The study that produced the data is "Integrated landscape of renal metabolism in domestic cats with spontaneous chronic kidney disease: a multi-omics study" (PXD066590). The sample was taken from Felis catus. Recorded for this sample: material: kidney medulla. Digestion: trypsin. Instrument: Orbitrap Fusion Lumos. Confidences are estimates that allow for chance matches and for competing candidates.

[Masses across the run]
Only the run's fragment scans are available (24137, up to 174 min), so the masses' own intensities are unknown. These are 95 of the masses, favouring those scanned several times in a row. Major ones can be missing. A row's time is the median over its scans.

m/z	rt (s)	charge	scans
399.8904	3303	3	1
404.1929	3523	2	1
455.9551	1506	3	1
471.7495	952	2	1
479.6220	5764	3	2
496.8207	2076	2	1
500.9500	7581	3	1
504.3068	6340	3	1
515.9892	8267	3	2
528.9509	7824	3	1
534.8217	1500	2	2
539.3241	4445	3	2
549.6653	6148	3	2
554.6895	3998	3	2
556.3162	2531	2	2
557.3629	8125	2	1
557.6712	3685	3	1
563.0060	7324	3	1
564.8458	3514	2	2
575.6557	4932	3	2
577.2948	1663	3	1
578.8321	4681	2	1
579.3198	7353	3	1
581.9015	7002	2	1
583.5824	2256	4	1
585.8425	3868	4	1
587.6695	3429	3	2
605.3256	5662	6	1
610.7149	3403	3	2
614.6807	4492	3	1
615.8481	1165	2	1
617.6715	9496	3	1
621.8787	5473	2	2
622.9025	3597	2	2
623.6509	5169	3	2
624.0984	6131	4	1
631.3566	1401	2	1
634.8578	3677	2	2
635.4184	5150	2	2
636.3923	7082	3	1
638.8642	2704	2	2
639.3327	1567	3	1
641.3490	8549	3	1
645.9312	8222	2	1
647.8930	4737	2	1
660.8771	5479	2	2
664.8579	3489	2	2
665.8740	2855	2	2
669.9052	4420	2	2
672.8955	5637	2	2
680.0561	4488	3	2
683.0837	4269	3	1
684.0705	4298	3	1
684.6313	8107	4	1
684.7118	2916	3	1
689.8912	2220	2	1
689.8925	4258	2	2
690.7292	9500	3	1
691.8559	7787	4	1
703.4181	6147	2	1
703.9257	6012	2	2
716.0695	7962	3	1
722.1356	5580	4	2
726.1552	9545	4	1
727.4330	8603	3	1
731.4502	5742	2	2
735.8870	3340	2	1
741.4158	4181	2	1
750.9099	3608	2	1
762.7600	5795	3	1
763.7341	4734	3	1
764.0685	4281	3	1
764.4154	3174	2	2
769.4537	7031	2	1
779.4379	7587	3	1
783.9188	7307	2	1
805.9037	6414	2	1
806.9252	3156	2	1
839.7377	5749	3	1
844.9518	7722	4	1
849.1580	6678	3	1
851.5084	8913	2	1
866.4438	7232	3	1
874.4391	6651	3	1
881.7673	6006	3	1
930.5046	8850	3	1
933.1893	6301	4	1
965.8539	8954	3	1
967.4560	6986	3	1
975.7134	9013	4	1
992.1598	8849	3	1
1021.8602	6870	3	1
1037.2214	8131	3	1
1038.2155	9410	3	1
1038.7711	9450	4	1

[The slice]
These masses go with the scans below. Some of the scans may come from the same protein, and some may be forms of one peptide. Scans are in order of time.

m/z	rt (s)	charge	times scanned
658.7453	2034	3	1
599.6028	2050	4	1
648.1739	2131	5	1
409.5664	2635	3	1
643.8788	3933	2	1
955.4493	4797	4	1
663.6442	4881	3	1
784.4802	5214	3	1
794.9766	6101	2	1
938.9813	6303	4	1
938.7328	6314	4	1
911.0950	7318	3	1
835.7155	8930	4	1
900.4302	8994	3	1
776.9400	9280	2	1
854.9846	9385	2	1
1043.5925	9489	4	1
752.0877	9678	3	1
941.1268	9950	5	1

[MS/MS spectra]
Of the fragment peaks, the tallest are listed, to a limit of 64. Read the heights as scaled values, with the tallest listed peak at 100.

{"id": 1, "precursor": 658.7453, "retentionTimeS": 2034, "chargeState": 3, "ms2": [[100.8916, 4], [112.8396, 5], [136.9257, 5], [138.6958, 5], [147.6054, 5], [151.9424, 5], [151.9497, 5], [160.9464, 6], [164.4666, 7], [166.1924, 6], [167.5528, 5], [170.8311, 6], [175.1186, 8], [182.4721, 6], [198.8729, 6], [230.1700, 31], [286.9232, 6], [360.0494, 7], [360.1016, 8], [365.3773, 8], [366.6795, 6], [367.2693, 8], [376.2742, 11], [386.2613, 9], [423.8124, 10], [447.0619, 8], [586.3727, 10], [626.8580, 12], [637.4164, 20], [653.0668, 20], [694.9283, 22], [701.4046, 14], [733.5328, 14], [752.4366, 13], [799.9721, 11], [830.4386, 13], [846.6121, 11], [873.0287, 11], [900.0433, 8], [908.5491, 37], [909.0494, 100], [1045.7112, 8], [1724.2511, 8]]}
Annotation:
mz,ion
230.1700,tag ion
694.9283,y8^2+
637.4164,y7^2+
653.0668,prec-NH3^3+
701.4046,b4
733.5328,y2
752.4366,y9^2+
830.4386,b5
799.9721,b10^2+
376.2742,y1
846.6121,y3
423.8124,y3^2+
586.3727,b3
367.2693,y2^2+
1045.7112,y5
360.1016,internal-DDE
Proposed sequence: LK[TMT6plex]DDEVAQLK[TMT6plex]K[TMT6plex], 99%

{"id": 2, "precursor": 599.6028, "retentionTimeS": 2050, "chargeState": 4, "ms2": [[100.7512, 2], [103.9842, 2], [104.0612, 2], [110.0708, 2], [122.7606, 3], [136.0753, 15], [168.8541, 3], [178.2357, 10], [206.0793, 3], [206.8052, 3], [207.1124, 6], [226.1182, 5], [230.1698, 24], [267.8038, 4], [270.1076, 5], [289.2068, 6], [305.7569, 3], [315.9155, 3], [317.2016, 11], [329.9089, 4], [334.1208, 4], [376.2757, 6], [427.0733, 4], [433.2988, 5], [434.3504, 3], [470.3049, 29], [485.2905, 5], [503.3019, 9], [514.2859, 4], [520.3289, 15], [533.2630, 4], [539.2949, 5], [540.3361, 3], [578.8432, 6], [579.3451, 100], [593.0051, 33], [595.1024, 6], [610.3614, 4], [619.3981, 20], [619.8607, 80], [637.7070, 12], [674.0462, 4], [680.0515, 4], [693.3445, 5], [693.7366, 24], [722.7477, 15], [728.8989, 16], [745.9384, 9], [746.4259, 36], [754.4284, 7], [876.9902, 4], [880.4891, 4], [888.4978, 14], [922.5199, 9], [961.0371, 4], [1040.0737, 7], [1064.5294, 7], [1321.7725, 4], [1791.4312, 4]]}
Annotation:
mz,ion
579.3451,y9^2+
619.8607,b8^2+
593.0051,b13^3+
470.3049,b5^2+
230.1698,tag ion
693.7366,y16^3+
619.3981,y4
728.8989,y12^2+
520.3289,y3
888.4978,y7
637.7070,y14^3+
317.2016,b1
745.9384,b10-NH3^2+
503.3019,b10^3+
754.4284,internal-PK[TMT6plex]PSD
595.1024,prec-H2O^4+
289.2068,a1
376.2757,y1
485.2905,b3
270.1076,internal-PGD
433.2988,y2
674.0462,b16^3+
514.2859,y8-NH3^2+
880.4891,b13-NH3^2+
Proposed sequence: [TMT6plex]-SPAPK[TMT6plex]PSDLRPGDVSGK[TMT6plex], 99%

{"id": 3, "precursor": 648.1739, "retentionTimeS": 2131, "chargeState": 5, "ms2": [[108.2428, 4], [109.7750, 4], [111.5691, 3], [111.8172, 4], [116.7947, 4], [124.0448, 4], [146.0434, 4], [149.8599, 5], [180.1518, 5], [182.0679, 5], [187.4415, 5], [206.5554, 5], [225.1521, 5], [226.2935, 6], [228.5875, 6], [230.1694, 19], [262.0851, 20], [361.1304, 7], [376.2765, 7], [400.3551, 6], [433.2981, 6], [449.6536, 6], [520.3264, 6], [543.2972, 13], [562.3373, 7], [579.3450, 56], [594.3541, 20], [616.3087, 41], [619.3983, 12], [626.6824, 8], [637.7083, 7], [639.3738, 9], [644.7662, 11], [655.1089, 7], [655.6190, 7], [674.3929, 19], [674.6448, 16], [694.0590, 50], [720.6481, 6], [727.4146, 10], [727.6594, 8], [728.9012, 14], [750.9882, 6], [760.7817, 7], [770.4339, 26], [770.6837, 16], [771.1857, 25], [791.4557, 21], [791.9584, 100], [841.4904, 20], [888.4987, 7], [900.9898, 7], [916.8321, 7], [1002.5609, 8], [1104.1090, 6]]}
Against scan 2, this peptide measures about 841.45 Da heavier. The peaks in common include scan 2's y1, y2, y3, y4, y7, y9^2+, y12^2+ and y14^3+.
Annotation:
mz,ion
579.3450,y9^2+
694.0590,b14^3+
791.4557,y6
594.3541,b11^3+
230.1694,tag ion
728.9012,y12^2+
543.2972,b3
619.3983,y4
644.7662,prec-NH3^5+
637.7083,y14^3+
376.2765,y1
888.4987,y7
520.3264,y3
433.2981,y2
Proposed sequence: [TMT6plex]-TPDGNK[TMT6plex]SPAPK[TMT6plex]PSDLRPGDVSGK[TMT6plex], 90%

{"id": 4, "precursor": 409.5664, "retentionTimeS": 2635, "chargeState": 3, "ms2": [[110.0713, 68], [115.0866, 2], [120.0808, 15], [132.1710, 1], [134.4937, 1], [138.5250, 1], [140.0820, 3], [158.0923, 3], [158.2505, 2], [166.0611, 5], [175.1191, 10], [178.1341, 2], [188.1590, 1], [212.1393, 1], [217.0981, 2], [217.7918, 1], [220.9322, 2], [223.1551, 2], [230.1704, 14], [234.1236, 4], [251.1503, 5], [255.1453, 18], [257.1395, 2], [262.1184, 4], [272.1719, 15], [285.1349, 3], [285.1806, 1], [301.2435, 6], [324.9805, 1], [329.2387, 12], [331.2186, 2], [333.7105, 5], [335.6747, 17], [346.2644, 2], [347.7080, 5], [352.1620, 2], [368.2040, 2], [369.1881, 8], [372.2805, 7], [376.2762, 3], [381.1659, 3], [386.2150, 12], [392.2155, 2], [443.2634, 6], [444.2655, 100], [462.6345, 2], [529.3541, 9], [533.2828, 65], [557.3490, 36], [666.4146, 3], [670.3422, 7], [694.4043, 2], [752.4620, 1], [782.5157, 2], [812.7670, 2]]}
Annotation:
mz,ion
444.2655,b2
110.0713,H immonium
533.2828,y4
557.3490,b3
255.1453,y2-NH3
335.6747,y5^2+
272.1719,y2
120.0808,F immonium
230.1704,tag ion
386.2150,y3
329.2387,b1
175.1191,y1
529.3541,a3
369.1881,y3-NH3
670.3422,y5
301.2435,a1
251.1503,internal-LH
347.7080,b4^2+
262.1184,internal-FN
234.1236,internal-FN-CO
285.1349,internal-HF
158.0923,y1-NH3
666.4146,a4
694.4043,b4
257.1395,internal-HF-CO
223.1551,internal-LH-CO
368.2040,y3-H2O
392.2155,y6^2+
Proposed sequence: [TMT6plex]-VDLHFNPR, 99%

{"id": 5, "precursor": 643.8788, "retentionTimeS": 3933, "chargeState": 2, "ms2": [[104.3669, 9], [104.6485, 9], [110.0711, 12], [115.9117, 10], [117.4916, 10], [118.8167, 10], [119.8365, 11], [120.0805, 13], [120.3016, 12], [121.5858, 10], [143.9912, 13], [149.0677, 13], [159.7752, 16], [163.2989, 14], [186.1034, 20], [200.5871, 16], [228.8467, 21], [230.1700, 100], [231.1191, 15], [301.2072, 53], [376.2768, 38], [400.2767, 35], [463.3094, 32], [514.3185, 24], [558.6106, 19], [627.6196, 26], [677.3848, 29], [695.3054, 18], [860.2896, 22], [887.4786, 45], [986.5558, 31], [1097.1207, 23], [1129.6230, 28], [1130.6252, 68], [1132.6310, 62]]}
Annotation:
mz,ion
230.1700,tag ion
301.2072,b1
887.4786,y5
376.2768,y1
400.2767,b2
463.3094,y2
986.5558,y6
677.3848,b4
514.3185,b3
120.0805,F immonium
Proposed sequence: [TMT6plex]-AVNYFSK[TMT6plex], 99%

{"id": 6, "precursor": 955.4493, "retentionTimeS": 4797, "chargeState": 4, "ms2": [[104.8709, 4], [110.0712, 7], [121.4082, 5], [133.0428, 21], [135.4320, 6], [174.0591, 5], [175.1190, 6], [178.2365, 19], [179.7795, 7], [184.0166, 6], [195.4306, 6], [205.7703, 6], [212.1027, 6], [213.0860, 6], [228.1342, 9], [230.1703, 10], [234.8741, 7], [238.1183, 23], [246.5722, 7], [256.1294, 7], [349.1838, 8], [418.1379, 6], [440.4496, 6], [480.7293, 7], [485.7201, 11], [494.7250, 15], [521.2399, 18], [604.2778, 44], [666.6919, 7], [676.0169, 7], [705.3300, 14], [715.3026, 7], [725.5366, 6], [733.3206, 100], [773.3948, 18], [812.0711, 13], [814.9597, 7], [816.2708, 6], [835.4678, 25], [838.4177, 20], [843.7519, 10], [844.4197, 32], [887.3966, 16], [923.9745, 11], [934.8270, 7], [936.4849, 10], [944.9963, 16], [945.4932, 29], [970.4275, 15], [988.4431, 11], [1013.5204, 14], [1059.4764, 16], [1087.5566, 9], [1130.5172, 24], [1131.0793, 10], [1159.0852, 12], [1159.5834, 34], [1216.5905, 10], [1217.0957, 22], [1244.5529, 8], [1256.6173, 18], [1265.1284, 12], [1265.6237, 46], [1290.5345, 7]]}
Annotation:
mz,ion
733.3206,b5
604.2778,b4
945.4932,y14^2+ M+1
835.4678,y7
1130.5172,b10
238.1183,internal-PGT-H2O
1217.0957,y19^2+ M+1
133.0428,C(cam) immonium
1256.6173,y20-NH3^2+
944.9963,y14^2+
887.3966,b7
1059.4764,b9
970.4275,b8-H2O
1013.5204,y15^2+
705.3300,a5
1159.0852,y18^2+
1265.1284,y20^2+
988.4431,b8
936.4849,y14-NH3^2+
843.7519,y20^3+
230.1703,tag ion
1216.5905,y19^2+
349.1838,y3
256.1294,internal-PGT
715.3026,b5-H2O
110.0712,H immonium
676.0169,y15^3+
175.1190,y1
213.0860,internal-PN[Deamidated]
Proposed sequence: [TMT6plex]-DGSDEPGTAAC[Carbamidomethyl]PN[Deamidated]GSFHC[Carbamidomethyl]TNTGYK[TMT6plex]PLYISSR, 85%

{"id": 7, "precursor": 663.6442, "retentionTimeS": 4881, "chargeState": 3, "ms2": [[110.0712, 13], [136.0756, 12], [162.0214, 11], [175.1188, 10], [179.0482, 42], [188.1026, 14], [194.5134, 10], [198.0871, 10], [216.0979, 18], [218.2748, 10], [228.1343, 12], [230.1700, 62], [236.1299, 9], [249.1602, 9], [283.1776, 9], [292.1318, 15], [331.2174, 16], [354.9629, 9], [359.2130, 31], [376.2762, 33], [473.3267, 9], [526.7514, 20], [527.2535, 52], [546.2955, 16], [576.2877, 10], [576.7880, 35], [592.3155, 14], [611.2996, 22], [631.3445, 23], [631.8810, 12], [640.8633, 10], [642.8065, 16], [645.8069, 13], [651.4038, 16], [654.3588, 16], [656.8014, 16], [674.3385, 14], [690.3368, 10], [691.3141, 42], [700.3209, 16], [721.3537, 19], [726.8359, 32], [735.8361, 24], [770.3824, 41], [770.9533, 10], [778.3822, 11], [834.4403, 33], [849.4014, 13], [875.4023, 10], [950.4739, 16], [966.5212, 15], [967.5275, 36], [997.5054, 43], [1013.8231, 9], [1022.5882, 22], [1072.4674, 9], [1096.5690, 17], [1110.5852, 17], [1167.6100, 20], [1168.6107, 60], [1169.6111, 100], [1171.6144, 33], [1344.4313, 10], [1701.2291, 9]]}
Annotation:
mz,ion
230.1700,tag ion
527.2535,b8^2+
179.0482,y1
691.3141,b11-H2O^2+
770.3824,b5
576.7880,b9^2+
726.8359,b12-H2O^2+
735.8361,b12^2+
700.3209,b11^2+
656.8014,b10^2+
546.2955,b3
292.1318,y2
110.0712,H immonium
849.4014,b14^2+
Proposed sequence: [TMT6plex]-GQMSHPGEVC[Carbamidomethyl]SALNLC[Carbamidomethyl], 99%

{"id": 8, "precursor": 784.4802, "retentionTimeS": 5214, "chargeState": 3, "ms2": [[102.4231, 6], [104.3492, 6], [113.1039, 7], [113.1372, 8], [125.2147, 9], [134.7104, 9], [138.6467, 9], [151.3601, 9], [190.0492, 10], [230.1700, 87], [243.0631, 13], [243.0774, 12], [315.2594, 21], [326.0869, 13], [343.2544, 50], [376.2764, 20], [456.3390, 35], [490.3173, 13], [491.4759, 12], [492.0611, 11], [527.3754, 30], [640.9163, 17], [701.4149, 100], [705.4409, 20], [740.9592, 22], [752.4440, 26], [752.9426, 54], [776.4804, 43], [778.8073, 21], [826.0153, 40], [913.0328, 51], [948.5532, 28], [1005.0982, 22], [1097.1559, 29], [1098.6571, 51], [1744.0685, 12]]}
Annotation:
mz,ion
701.4149,y4
230.1700,tag ion
913.0328,y13^2+
343.2544,b1
776.4804,b11^2+
826.0153,b12^2+
456.3390,b2
527.3754,b3
948.5532,y14^2+
1005.0982,y15^2+
740.9592,b10^2+
315.2594,a1
778.8073,prec-NH3^3+
705.4409,b9^2+
376.2764,y1
640.9163,b8^2+
490.3173,y2
Proposed sequence: [TMT6plex]-LIAPVAK[TMT6plex]EEAAVPNNK[TMT6plex], 99%

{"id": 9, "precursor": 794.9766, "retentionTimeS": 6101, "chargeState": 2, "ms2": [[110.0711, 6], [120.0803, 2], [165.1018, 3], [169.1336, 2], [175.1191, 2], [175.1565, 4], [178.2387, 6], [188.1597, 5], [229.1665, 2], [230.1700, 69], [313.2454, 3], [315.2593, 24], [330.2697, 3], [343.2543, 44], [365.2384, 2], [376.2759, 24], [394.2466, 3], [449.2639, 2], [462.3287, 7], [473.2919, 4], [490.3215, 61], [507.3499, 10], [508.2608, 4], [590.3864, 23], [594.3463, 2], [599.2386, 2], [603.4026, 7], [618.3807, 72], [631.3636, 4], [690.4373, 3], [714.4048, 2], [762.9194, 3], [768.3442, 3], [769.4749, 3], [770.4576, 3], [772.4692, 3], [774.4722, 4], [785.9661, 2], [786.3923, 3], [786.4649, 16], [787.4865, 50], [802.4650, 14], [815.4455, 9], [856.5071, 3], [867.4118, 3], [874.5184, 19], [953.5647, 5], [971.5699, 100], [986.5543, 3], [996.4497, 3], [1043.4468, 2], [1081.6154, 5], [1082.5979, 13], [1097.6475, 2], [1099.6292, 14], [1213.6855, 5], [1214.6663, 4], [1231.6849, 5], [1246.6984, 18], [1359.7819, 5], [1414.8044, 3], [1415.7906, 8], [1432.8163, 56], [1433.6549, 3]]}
Annotation: no ion series assigned
Proposed sequence: no peptide assigned

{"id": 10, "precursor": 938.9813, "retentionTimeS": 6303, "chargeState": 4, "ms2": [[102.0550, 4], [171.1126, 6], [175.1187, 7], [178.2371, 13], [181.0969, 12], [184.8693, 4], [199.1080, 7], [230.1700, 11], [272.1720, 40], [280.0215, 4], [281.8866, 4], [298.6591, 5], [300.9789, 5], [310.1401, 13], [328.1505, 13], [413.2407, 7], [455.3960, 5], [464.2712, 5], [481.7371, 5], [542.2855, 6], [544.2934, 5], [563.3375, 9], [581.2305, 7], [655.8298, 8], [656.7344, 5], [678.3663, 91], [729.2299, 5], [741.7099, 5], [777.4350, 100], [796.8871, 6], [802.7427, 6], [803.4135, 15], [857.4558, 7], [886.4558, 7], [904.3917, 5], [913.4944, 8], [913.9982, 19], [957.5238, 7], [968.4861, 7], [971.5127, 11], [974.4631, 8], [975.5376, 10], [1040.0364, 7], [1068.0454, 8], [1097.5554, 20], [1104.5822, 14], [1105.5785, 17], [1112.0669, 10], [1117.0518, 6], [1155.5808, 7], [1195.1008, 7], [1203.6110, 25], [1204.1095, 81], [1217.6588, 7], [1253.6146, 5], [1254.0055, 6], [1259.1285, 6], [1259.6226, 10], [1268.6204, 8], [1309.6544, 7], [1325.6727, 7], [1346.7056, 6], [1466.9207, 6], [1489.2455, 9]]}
Annotation:
mz,ion
777.4350,b5
678.3663,b4
1204.1095,y20^2+ M+1
272.1720,y2
1203.6110,y20^2+
1097.5554,y10
913.9982,y14^2+ M+1
1105.5785,b8 M+1
1104.5822,b8
328.1505,internal-PTE
310.1401,internal-PTE-H2O
181.0969,internal-PT-H2O
230.1700,tag ion
1259.6226,y21-NH3^2+
975.5376,b7
563.3375,b3
1068.0454,y17^2+
913.4944,y14^2+
1217.6588,b9
581.2305,internal-PSSGHD
957.5238,b7-H2O
175.1187,y1
1195.1008,y20-NH3^2+
199.1080,internal-PT
802.7427,y20^3+
1346.7056,b10
1259.1285,y21-H2O^2+
171.1126,internal-AV
464.2712,b2
102.0550,E immonium
Proposed sequence: [TMT6plex]-YAVDVPTELEPSSGHDLEK[TMT6plex]EPATQEVAEPR as its M+1 isotope, 60%; or [TMT6plex]-YAVDVPTELEPSSGHDLEK[TMT6plex]EPATQ[Deamidated]EVAEPR, 5%
The extra dalton could be deamidation or an isotope peak.

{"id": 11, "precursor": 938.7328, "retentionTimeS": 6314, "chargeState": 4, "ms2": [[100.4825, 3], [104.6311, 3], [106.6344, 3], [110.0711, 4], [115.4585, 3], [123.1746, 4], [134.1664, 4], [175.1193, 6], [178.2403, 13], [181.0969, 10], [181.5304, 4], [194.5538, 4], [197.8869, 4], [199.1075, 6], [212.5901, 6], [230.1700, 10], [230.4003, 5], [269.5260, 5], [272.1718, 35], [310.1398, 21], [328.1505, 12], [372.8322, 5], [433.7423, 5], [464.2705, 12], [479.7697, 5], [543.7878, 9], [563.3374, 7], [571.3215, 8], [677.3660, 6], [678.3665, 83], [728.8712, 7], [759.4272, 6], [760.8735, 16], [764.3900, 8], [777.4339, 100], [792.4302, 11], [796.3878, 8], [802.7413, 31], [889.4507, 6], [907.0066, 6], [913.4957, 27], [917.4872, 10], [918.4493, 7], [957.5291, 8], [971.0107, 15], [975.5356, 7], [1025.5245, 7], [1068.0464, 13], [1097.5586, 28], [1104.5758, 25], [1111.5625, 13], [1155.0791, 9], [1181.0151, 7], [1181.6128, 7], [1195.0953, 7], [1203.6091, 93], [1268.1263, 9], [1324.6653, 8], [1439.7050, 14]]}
Annotation:
mz,ion
777.4339,b5
1203.6091,y20^2+
678.3665,b4
272.1718,y2
802.7413,y20^3+
1097.5586,y10
913.4957,y14^2+
1104.5758,b8
310.1398,internal-PTE-H2O
971.0107,y15^2+
1439.7050,y24^2+
1068.0464,y17^2+
1111.5625,y18^2+
464.2705,b2
328.1505,internal-PTE
792.4302,y12^2+
181.0969,internal-PT-H2O
230.1700,tag ion
1155.0791,y19^2+
1268.1263,y21^2+
1324.6653,y22^2+
957.5291,b7-H2O
571.3215,y5
1025.5245,y26^3+
1195.0953,y20-NH3^2+
975.5356,b7
563.3374,b3
759.4272,b5-H2O
199.1075,internal-PT
175.1193,y1
110.0711,H immonium
Proposed sequence: [TMT6plex]-YAVDVPTELEPSSGHDLEK[TMT6plex]EPATQEVAEPR, 99%

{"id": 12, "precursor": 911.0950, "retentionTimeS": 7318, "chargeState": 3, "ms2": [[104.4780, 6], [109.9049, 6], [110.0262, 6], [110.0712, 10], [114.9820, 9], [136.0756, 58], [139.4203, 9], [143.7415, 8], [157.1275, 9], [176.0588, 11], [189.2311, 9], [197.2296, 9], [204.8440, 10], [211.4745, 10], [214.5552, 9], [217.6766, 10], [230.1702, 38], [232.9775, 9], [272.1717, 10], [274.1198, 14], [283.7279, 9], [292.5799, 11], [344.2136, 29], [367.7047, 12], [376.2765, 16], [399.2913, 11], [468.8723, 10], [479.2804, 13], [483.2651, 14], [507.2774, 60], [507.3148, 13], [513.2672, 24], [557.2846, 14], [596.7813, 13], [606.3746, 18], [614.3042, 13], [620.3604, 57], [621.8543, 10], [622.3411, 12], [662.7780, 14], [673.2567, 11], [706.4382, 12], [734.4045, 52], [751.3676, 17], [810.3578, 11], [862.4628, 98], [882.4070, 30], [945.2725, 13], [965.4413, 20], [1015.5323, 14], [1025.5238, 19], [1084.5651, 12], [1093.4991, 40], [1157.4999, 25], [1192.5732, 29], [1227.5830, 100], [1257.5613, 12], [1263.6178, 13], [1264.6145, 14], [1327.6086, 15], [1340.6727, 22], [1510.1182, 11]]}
Annotation:
mz,ion
1227.5830,b8
862.4628,b5
507.2774,b2
136.0756,Y immonium
620.3604,b3
734.4045,b4
230.1702,tag ion
344.2136,b1
1157.4999,y9-CH4SO
1340.6727,b9
1025.5238,b6
1327.6086,y11-CH4SO
483.2651,y4-CH4SO
479.2804,a2
810.3578,y13^2+
272.1717,y2
110.0712,H immonium
Proposed sequence: [TMT6plex]-NYINQYSDIAVQMMM[Oxidation]HM[Oxidation]QPR, 25%; or [TMT6plex]-NYINQYSDIAVQMM[Oxidation]MHM[Oxidation]QPR, 20%; or [TMT6plex]-NYINQYSDIAVQM[Oxidation]MMHM[Oxidation]QPR, 20%; or [TMT6plex]-NYINQYSDIAVQMM[Oxidation]M[Oxidation]HMQPR, 15%
The site of the modification is ambiguous.

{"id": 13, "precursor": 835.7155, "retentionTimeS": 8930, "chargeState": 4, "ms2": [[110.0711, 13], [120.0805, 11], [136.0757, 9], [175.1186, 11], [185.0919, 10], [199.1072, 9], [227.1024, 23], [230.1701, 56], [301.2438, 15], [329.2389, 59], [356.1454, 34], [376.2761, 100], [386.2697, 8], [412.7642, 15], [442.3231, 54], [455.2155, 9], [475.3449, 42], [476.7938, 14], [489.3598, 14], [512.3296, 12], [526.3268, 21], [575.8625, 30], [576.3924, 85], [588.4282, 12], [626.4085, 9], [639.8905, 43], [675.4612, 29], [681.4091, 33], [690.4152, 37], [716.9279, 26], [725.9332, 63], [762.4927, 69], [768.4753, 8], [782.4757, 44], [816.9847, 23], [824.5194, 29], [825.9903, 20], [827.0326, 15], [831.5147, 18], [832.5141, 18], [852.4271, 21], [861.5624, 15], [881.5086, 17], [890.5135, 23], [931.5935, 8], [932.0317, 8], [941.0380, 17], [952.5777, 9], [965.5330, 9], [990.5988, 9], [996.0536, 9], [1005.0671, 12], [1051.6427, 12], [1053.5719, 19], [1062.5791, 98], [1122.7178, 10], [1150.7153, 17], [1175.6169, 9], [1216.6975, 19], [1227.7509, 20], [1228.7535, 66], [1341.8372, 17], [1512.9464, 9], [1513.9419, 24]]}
Annotation:
mz,ion
376.2761,y1
1062.5791,b17^2+
576.3924,y3
762.4927,y5
725.9332,b11^2+
230.1701,tag ion
782.4757,b12^2+
639.8905,b9^2+
475.3449,y2
690.4152,b10^2+
356.1454,internal-PEE
681.4091,b10-H2O^2+
575.8625,b8^2+
824.5194,b5
675.4612,y4
716.9279,b11-H2O^2+
890.5135,b14^2+
816.9847,b13-H2O^2+
227.1024,internal-PE
526.3268,b7^2+
825.9903,b13^2+
1216.6975,y9
1053.5719,b17-H2O^2+
1150.7153,b8
881.5086,b14-H2O^2+
941.0380,b15^2+
412.7642,b5^2+
861.5624,y6
476.7938,b6^2+
1051.6427,b7
1005.0671,b16^2+
1122.7178,a8
996.0536,b16-H2O^2+
455.2155,internal-PEEV
952.5777,b6
1175.6169,b19^2+
199.1072,internal-PE-CO
990.5988,y7
386.2697,b1
932.0317,b15-H2O^2+
Proposed sequence: [TMT6plex]-RPLIDQVVQTALSETQDPEEVSVTVK[TMT6plex], 99%
Likely interfering peptide: [TMT6plex]-VLPSIVNEVLK[TMT6plex]/2 at m/z 835.04, with b2 442.3231, y2 489.3598, y3 588.4282, b4 626.4085, y5 831.5147, y9 1227.7509

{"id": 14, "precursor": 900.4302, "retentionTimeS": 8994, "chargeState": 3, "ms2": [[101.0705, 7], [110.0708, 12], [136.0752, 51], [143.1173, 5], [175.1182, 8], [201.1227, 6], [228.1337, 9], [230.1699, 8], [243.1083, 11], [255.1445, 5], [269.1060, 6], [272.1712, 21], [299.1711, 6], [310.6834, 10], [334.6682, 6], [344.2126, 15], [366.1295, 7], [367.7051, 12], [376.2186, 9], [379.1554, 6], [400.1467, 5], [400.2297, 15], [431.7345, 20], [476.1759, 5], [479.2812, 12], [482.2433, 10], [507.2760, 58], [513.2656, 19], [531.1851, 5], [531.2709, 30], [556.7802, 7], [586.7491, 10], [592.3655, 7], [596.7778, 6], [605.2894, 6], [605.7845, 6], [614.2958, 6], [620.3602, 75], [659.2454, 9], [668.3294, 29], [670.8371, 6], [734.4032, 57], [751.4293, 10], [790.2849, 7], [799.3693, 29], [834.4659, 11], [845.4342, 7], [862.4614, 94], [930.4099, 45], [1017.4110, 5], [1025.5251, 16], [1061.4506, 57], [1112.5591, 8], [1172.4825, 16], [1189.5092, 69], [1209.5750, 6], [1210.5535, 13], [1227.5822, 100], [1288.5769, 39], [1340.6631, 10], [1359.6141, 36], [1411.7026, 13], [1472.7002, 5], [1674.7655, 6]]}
Annotation:
mz,ion
1227.5822,b8
862.4614,b5
620.3602,b3
1189.5092,y9
507.2760,b2
734.4032,b4
1061.4506,y8
136.0752,Y immonium
930.4099,y7
1288.5769,y10
1359.6141,y11
531.2709,y4
668.3294,y5
799.3693,y6
272.1712,y2
1025.5251,b6
1172.4825,y9-NH3
344.2126,b1
400.2297,y3
1411.7026,b10
1210.5535,b8-NH3
479.2812,a2
110.0708,H immonium
834.4659,a5
243.1083,internal-NQ
1340.6631,b9
586.7491,y9-NH3^2+
228.1337,internal-IN
1112.5591,b7
230.1699,tag ion
175.1182,y1
845.4342,b5-NH3
101.0705,Q immonium
592.3655,a3
366.1295,internal-YSD
334.6682,y5^2+
269.1060,internal-MH
1674.7655,y14
1209.5750,b8-H2O
299.1711,internal-AVQ
255.1445,y2-NH3
400.1467,internal-MMH
1472.7002,y12
531.1851,internal-MMMH
Proposed sequence: [TMT6plex]-NYINQYSDIAVQMMMHMQPR, 99%

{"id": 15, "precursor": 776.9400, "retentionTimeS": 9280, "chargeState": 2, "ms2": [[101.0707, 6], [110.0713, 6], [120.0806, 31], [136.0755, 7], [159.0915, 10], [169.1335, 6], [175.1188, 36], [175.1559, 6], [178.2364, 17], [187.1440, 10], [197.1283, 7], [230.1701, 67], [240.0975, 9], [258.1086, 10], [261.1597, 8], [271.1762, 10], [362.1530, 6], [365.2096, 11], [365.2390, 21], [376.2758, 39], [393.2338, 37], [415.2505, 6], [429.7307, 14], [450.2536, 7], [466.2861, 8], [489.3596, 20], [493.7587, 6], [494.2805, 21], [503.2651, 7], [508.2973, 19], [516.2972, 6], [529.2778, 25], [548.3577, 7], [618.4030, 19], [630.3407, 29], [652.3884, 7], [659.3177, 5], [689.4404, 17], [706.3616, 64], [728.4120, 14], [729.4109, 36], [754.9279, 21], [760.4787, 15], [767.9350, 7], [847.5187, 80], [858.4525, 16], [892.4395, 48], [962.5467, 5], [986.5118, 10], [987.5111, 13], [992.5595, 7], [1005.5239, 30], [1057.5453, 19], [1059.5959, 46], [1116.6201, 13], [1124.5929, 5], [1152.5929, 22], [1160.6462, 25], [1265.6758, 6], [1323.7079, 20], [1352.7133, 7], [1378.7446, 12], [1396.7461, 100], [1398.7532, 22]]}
Annotation:
mz,ion
847.5187,y6
230.1701,tag ion
706.3616,b4
892.4395,b5
1059.5959,y8
393.2338,b1
175.1188,y1
120.0806,F immonium
1005.5239,b6
1160.6462,y9
1152.5929,b7
365.2390,a1
494.2805,b2
987.5111,b6-H2O
159.0915,W immonium
271.1762,y2-NH3
466.2861,a2
261.1597,internal-IF
548.3577,y4
767.9350,prec-H2O^2+
136.0755,Y immonium
1265.6758,b8
962.5467,y7
1124.5929,a7
659.3177,internal-PDWIF
Proposed sequence: [TMT6plex]-YTPDWIFLLR, 99%

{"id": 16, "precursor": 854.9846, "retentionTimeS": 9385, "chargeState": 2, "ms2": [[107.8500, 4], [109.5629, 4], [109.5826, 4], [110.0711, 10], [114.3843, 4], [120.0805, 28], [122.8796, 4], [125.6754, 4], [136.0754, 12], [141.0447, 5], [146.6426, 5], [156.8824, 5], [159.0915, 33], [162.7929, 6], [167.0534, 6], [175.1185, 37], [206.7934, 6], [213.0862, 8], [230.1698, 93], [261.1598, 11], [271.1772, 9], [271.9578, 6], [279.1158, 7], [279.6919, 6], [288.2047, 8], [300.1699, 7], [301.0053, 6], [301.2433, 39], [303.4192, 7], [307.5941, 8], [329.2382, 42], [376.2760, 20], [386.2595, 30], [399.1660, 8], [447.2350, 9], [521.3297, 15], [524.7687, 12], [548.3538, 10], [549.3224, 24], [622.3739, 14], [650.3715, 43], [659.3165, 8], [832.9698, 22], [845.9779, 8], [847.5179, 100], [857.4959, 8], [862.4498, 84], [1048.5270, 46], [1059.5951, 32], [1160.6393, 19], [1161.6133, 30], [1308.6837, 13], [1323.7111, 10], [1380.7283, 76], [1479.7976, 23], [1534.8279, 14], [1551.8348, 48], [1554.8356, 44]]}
Compared with scan 15, this peptide measures about 156.09 Da heavier. The peaks in common include that scan's y1, y4, y6, y8 and y9. Shifted by that mass: that scan's b1 to 549.3224 (b3 here), b2 to 650.3715 (b4 here), b4 to 862.4498 (b6 here), b5 to 1048.5270 (b7 here), b6 to 1161.6133 (b8 here).
Annotation:
mz,ion
847.5179,y6
230.1698,tag ion
862.4498,b6
1380.7283,y11
1048.5270,b7
650.3715,b4
329.2382,b1
301.2433,a1
175.1185,y1
159.0915,W immonium
1059.5951,y8
1161.6133,b8
386.2595,b2
120.0805,F immonium
549.3224,b3
1160.6393,y9
521.3297,a3
622.3739,a4
1308.6837,b9
136.0754,Y immonium
261.1598,internal-IF
1323.7111,y10
548.3538,y4
271.1772,y2-NH3
447.2350,internal-WIF
399.1660,internal-PDW
213.0862,internal-PD
288.2047,y2
845.9779,prec-H2O^2+
659.3165,internal-PDWIF
300.1699,internal-WI
Proposed sequence: [TMT6plex]-VGYTPDWIFLLR, 99%

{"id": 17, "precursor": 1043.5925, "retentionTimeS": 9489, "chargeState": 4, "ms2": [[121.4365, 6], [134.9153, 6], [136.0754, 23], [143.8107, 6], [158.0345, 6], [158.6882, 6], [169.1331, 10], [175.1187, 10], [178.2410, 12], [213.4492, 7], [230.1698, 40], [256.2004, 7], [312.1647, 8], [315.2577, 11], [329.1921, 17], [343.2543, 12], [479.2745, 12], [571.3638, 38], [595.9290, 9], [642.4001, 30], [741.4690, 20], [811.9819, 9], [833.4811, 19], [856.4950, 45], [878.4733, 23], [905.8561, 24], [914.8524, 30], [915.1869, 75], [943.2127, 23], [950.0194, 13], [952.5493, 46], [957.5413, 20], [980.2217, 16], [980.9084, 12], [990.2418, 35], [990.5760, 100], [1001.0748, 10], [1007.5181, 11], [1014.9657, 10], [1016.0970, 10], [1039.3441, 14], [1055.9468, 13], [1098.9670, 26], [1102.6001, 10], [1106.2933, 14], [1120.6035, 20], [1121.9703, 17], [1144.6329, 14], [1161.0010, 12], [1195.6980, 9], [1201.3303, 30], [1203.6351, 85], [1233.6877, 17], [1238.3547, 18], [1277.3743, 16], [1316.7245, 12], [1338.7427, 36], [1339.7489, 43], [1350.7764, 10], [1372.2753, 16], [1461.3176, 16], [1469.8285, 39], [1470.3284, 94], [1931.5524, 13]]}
Annotation:
mz,ion
990.5760,b22^3+ M+1
1470.3284,y24^2+ M+1
1203.6351,y11
915.1869,b20^3+ M+1
952.5493,b21^3+
856.4950,b6
230.1698,tag ion
1469.8285,y24^2+
571.3638,b3
990.2418,b22^3+
914.8524,b20^3+
642.4001,b4
878.4733,y8
136.0754,Y immonium
741.4690,b5
1120.6035,b8
957.5413,b7
833.4811,b18^3+
329.1921,y3
1233.6877,b9
1461.3176,y24-NH3^2+
980.2217,y24^3+
1039.3441,prec-NH3^4+
950.0194,b15^2+
343.2543,b1
1316.7245,y12
1007.5181,y9
315.2577,a1
175.1187,y1
1102.6001,b8-H2O
1016.0970,y16^2+
312.1647,y3-NH3
Proposed sequence: [TMT6plex]-LLDAVDTYIPVPTRDLEK[TMT6plex]PFLLPVESVYSIPGR, 99%

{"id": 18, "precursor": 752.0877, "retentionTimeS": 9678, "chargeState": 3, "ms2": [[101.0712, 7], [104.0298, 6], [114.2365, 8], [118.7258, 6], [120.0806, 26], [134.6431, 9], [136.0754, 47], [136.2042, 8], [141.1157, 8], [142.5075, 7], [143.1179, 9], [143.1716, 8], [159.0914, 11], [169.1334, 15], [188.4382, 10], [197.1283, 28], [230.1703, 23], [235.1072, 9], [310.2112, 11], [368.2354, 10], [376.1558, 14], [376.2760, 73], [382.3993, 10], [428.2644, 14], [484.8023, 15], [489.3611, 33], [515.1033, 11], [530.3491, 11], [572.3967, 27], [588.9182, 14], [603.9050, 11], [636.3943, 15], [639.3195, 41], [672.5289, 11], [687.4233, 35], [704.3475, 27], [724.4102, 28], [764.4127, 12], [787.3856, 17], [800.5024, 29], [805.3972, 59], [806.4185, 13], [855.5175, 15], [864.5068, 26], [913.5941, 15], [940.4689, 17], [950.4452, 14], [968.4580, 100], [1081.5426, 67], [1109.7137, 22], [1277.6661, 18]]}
Annotation:
mz,ion
968.4580,b6
376.2760,y1
1081.5426,b7
805.3972,b5
136.0754,Y immonium
687.4233,y4-CH4SO
489.3611,y2
197.1283,internal-PV
704.3475,b4
572.3967,y3-CH4SO
864.5068,y5
230.1703,tag ion
1109.7137,y8-CH4SO
1277.6661,b9
787.3856,b5-H2O
940.4689,a6
169.1334,internal-PV-CO
636.3943,y3
913.5941,y6-CH4SO
376.1558,internal-LDM[Oxidation]
950.4452,b6-H2O
310.2112,internal-LPV
Proposed sequence: [TMT6plex]-EMVDTYLPVILDM[Oxidation]IK[TMT6plex], 99%

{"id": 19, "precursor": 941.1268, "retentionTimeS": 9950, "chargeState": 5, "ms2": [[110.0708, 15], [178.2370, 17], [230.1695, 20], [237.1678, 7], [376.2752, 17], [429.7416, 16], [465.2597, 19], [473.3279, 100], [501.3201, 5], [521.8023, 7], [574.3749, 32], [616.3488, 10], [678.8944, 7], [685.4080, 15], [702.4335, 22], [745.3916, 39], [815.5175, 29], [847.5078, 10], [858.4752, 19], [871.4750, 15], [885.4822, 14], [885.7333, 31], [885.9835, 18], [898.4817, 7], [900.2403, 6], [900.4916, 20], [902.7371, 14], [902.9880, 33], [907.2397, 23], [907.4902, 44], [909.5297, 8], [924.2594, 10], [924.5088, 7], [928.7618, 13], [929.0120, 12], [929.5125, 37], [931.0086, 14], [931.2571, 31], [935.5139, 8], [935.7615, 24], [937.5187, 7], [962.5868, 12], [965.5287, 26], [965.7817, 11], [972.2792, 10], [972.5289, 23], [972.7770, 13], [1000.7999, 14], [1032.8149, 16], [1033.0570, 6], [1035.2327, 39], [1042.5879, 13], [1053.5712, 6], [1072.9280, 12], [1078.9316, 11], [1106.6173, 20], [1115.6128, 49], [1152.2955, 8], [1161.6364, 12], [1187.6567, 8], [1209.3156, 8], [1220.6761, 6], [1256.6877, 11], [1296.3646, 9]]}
Annotation:
mz,ion
473.3279,y2
1115.6128,b24^3+
745.3916,b5
1035.2327,b22^3+
929.5125,b7
574.3749,y3
815.5175,y5
702.4335,y4
230.1695,tag ion
858.4752,b6
376.2752,y1
110.0708,H immonium
685.4080,y4-NH3
1042.5879,b8
962.5868,y6
1072.9280,b23^3+
1256.6877,b10
616.3488,b4
847.5078,b17^3+
909.5297,b19^3+
1209.3156,b27^3+
237.1678,y2^2+
678.8944,y10^2+
937.5187,prec-NH3^5+
501.3201,b3
Proposed sequence: [TMT6plex]-SLADELALVDVLEDK[TMT6plex]LK[TMT6plex]GEMMDLQHGSLFLQTPK[TMT6plex] as its M+1 isotope, 98%

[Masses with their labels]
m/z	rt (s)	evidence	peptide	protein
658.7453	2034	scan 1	LK[TMT6plex]DDEVAQLK[TMT6plex]K[TMT6plex]	LDHB
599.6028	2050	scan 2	[TMT6plex]-SPAPK[TMT6plex]PSDLRPGDVSGK[TMT6plex]	CALD1
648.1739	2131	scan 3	[TMT6plex]-TPDGNK[TMT6plex]SPAPK[TMT6plex]PSDLRPGDVSGK[TMT6plex]	CALD1
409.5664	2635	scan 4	[TMT6plex]-VDLHFNPR	LGALS2
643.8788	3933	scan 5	[TMT6plex]-AVNYFSK[TMT6plex]	CLTC
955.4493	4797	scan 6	[TMT6plex]-DGSDEPGTAAC[Carbamidomethyl]PN[Deamidated]GSFHC[Carbamidomethyl]TNTGYK[TMT6plex]PLYISSR	PRKCSH
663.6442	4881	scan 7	[TMT6plex]-GQMSHPGEVC[Carbamidomethyl]SALNLC[Carbamidomethyl]	PSAP
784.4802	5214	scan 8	[TMT6plex]-LIAPVAK[TMT6plex]EEAAVPNNK[TMT6plex]	LDHB
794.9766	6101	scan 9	unknown	-
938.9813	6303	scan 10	[TMT6plex]-YAVDVPTELEPSSGHDLEK[TMT6plex]EPATQEVAEPR as its M+1 isotope (uncertain)	LRRFIP1, if the peptide is right
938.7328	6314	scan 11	[TMT6plex]-YAVDVPTELEPSSGHDLEK[TMT6plex]EPATQEVAEPR	LRRFIP1
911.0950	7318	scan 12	[TMT6plex]-NYINQYSDIAVQMMM[Oxidation]HM[Oxidation]QPR (only a guess)	PSAP, if the peptide is right
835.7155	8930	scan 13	[TMT6plex]-RPLIDQVVQTALSETQDPEEVSVTVK[TMT6plex]	CLTC
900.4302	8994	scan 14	[TMT6plex]-NYINQYSDIAVQMMMHMQPR	PSAP
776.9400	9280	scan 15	[TMT6plex]-YTPDWIFLLR	CLTC
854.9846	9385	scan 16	[TMT6plex]-VGYTPDWIFLLR	CLTC
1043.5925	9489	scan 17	[TMT6plex]-LLDAVDTYIPVPTRDLEK[TMT6plex]PFLLPVESVYSIPGR	TUFM
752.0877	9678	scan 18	[TMT6plex]-EMVDTYLPVILDM[Oxidation]IK[TMT6plex]	PSAP
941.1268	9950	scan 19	[TMT6plex]-SLADELALVDVLEDK[TMT6plex]LK[TMT6plex]GEMMDLQHGSLFLQTPK[TMT6plex] as its M+1 isotope	LDHB

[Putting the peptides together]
- Scans 1, 8 and 19: 3 peptides of L-lactate dehydrogenase (LDHB, A0ABI7YQD8). These scans cover residues 25-40, 61-94 and 326-336 of its 351 residues.
- Scans 2 and 3: 2 peptides of Caldesmon 1 (CALD1, A0ABI7WW06). These scans cover residues 705-727 of its 786 residues.
- Scans 5, 13, 15 and 16: 4 peptides of Clathrin heavy chain (CLTC, A0ABI7Z5T9). These scans cover residues 508-519, 968-993 and 1435-1441 of its 1682 residues.
- Scans 7, 14 and 18: 3 peptides of Prosaposin (PSAP, A0ABI7YHN0). These scans cover residues 155-185 and 290-309 of its 571 residues. Scan 12 may belong here too.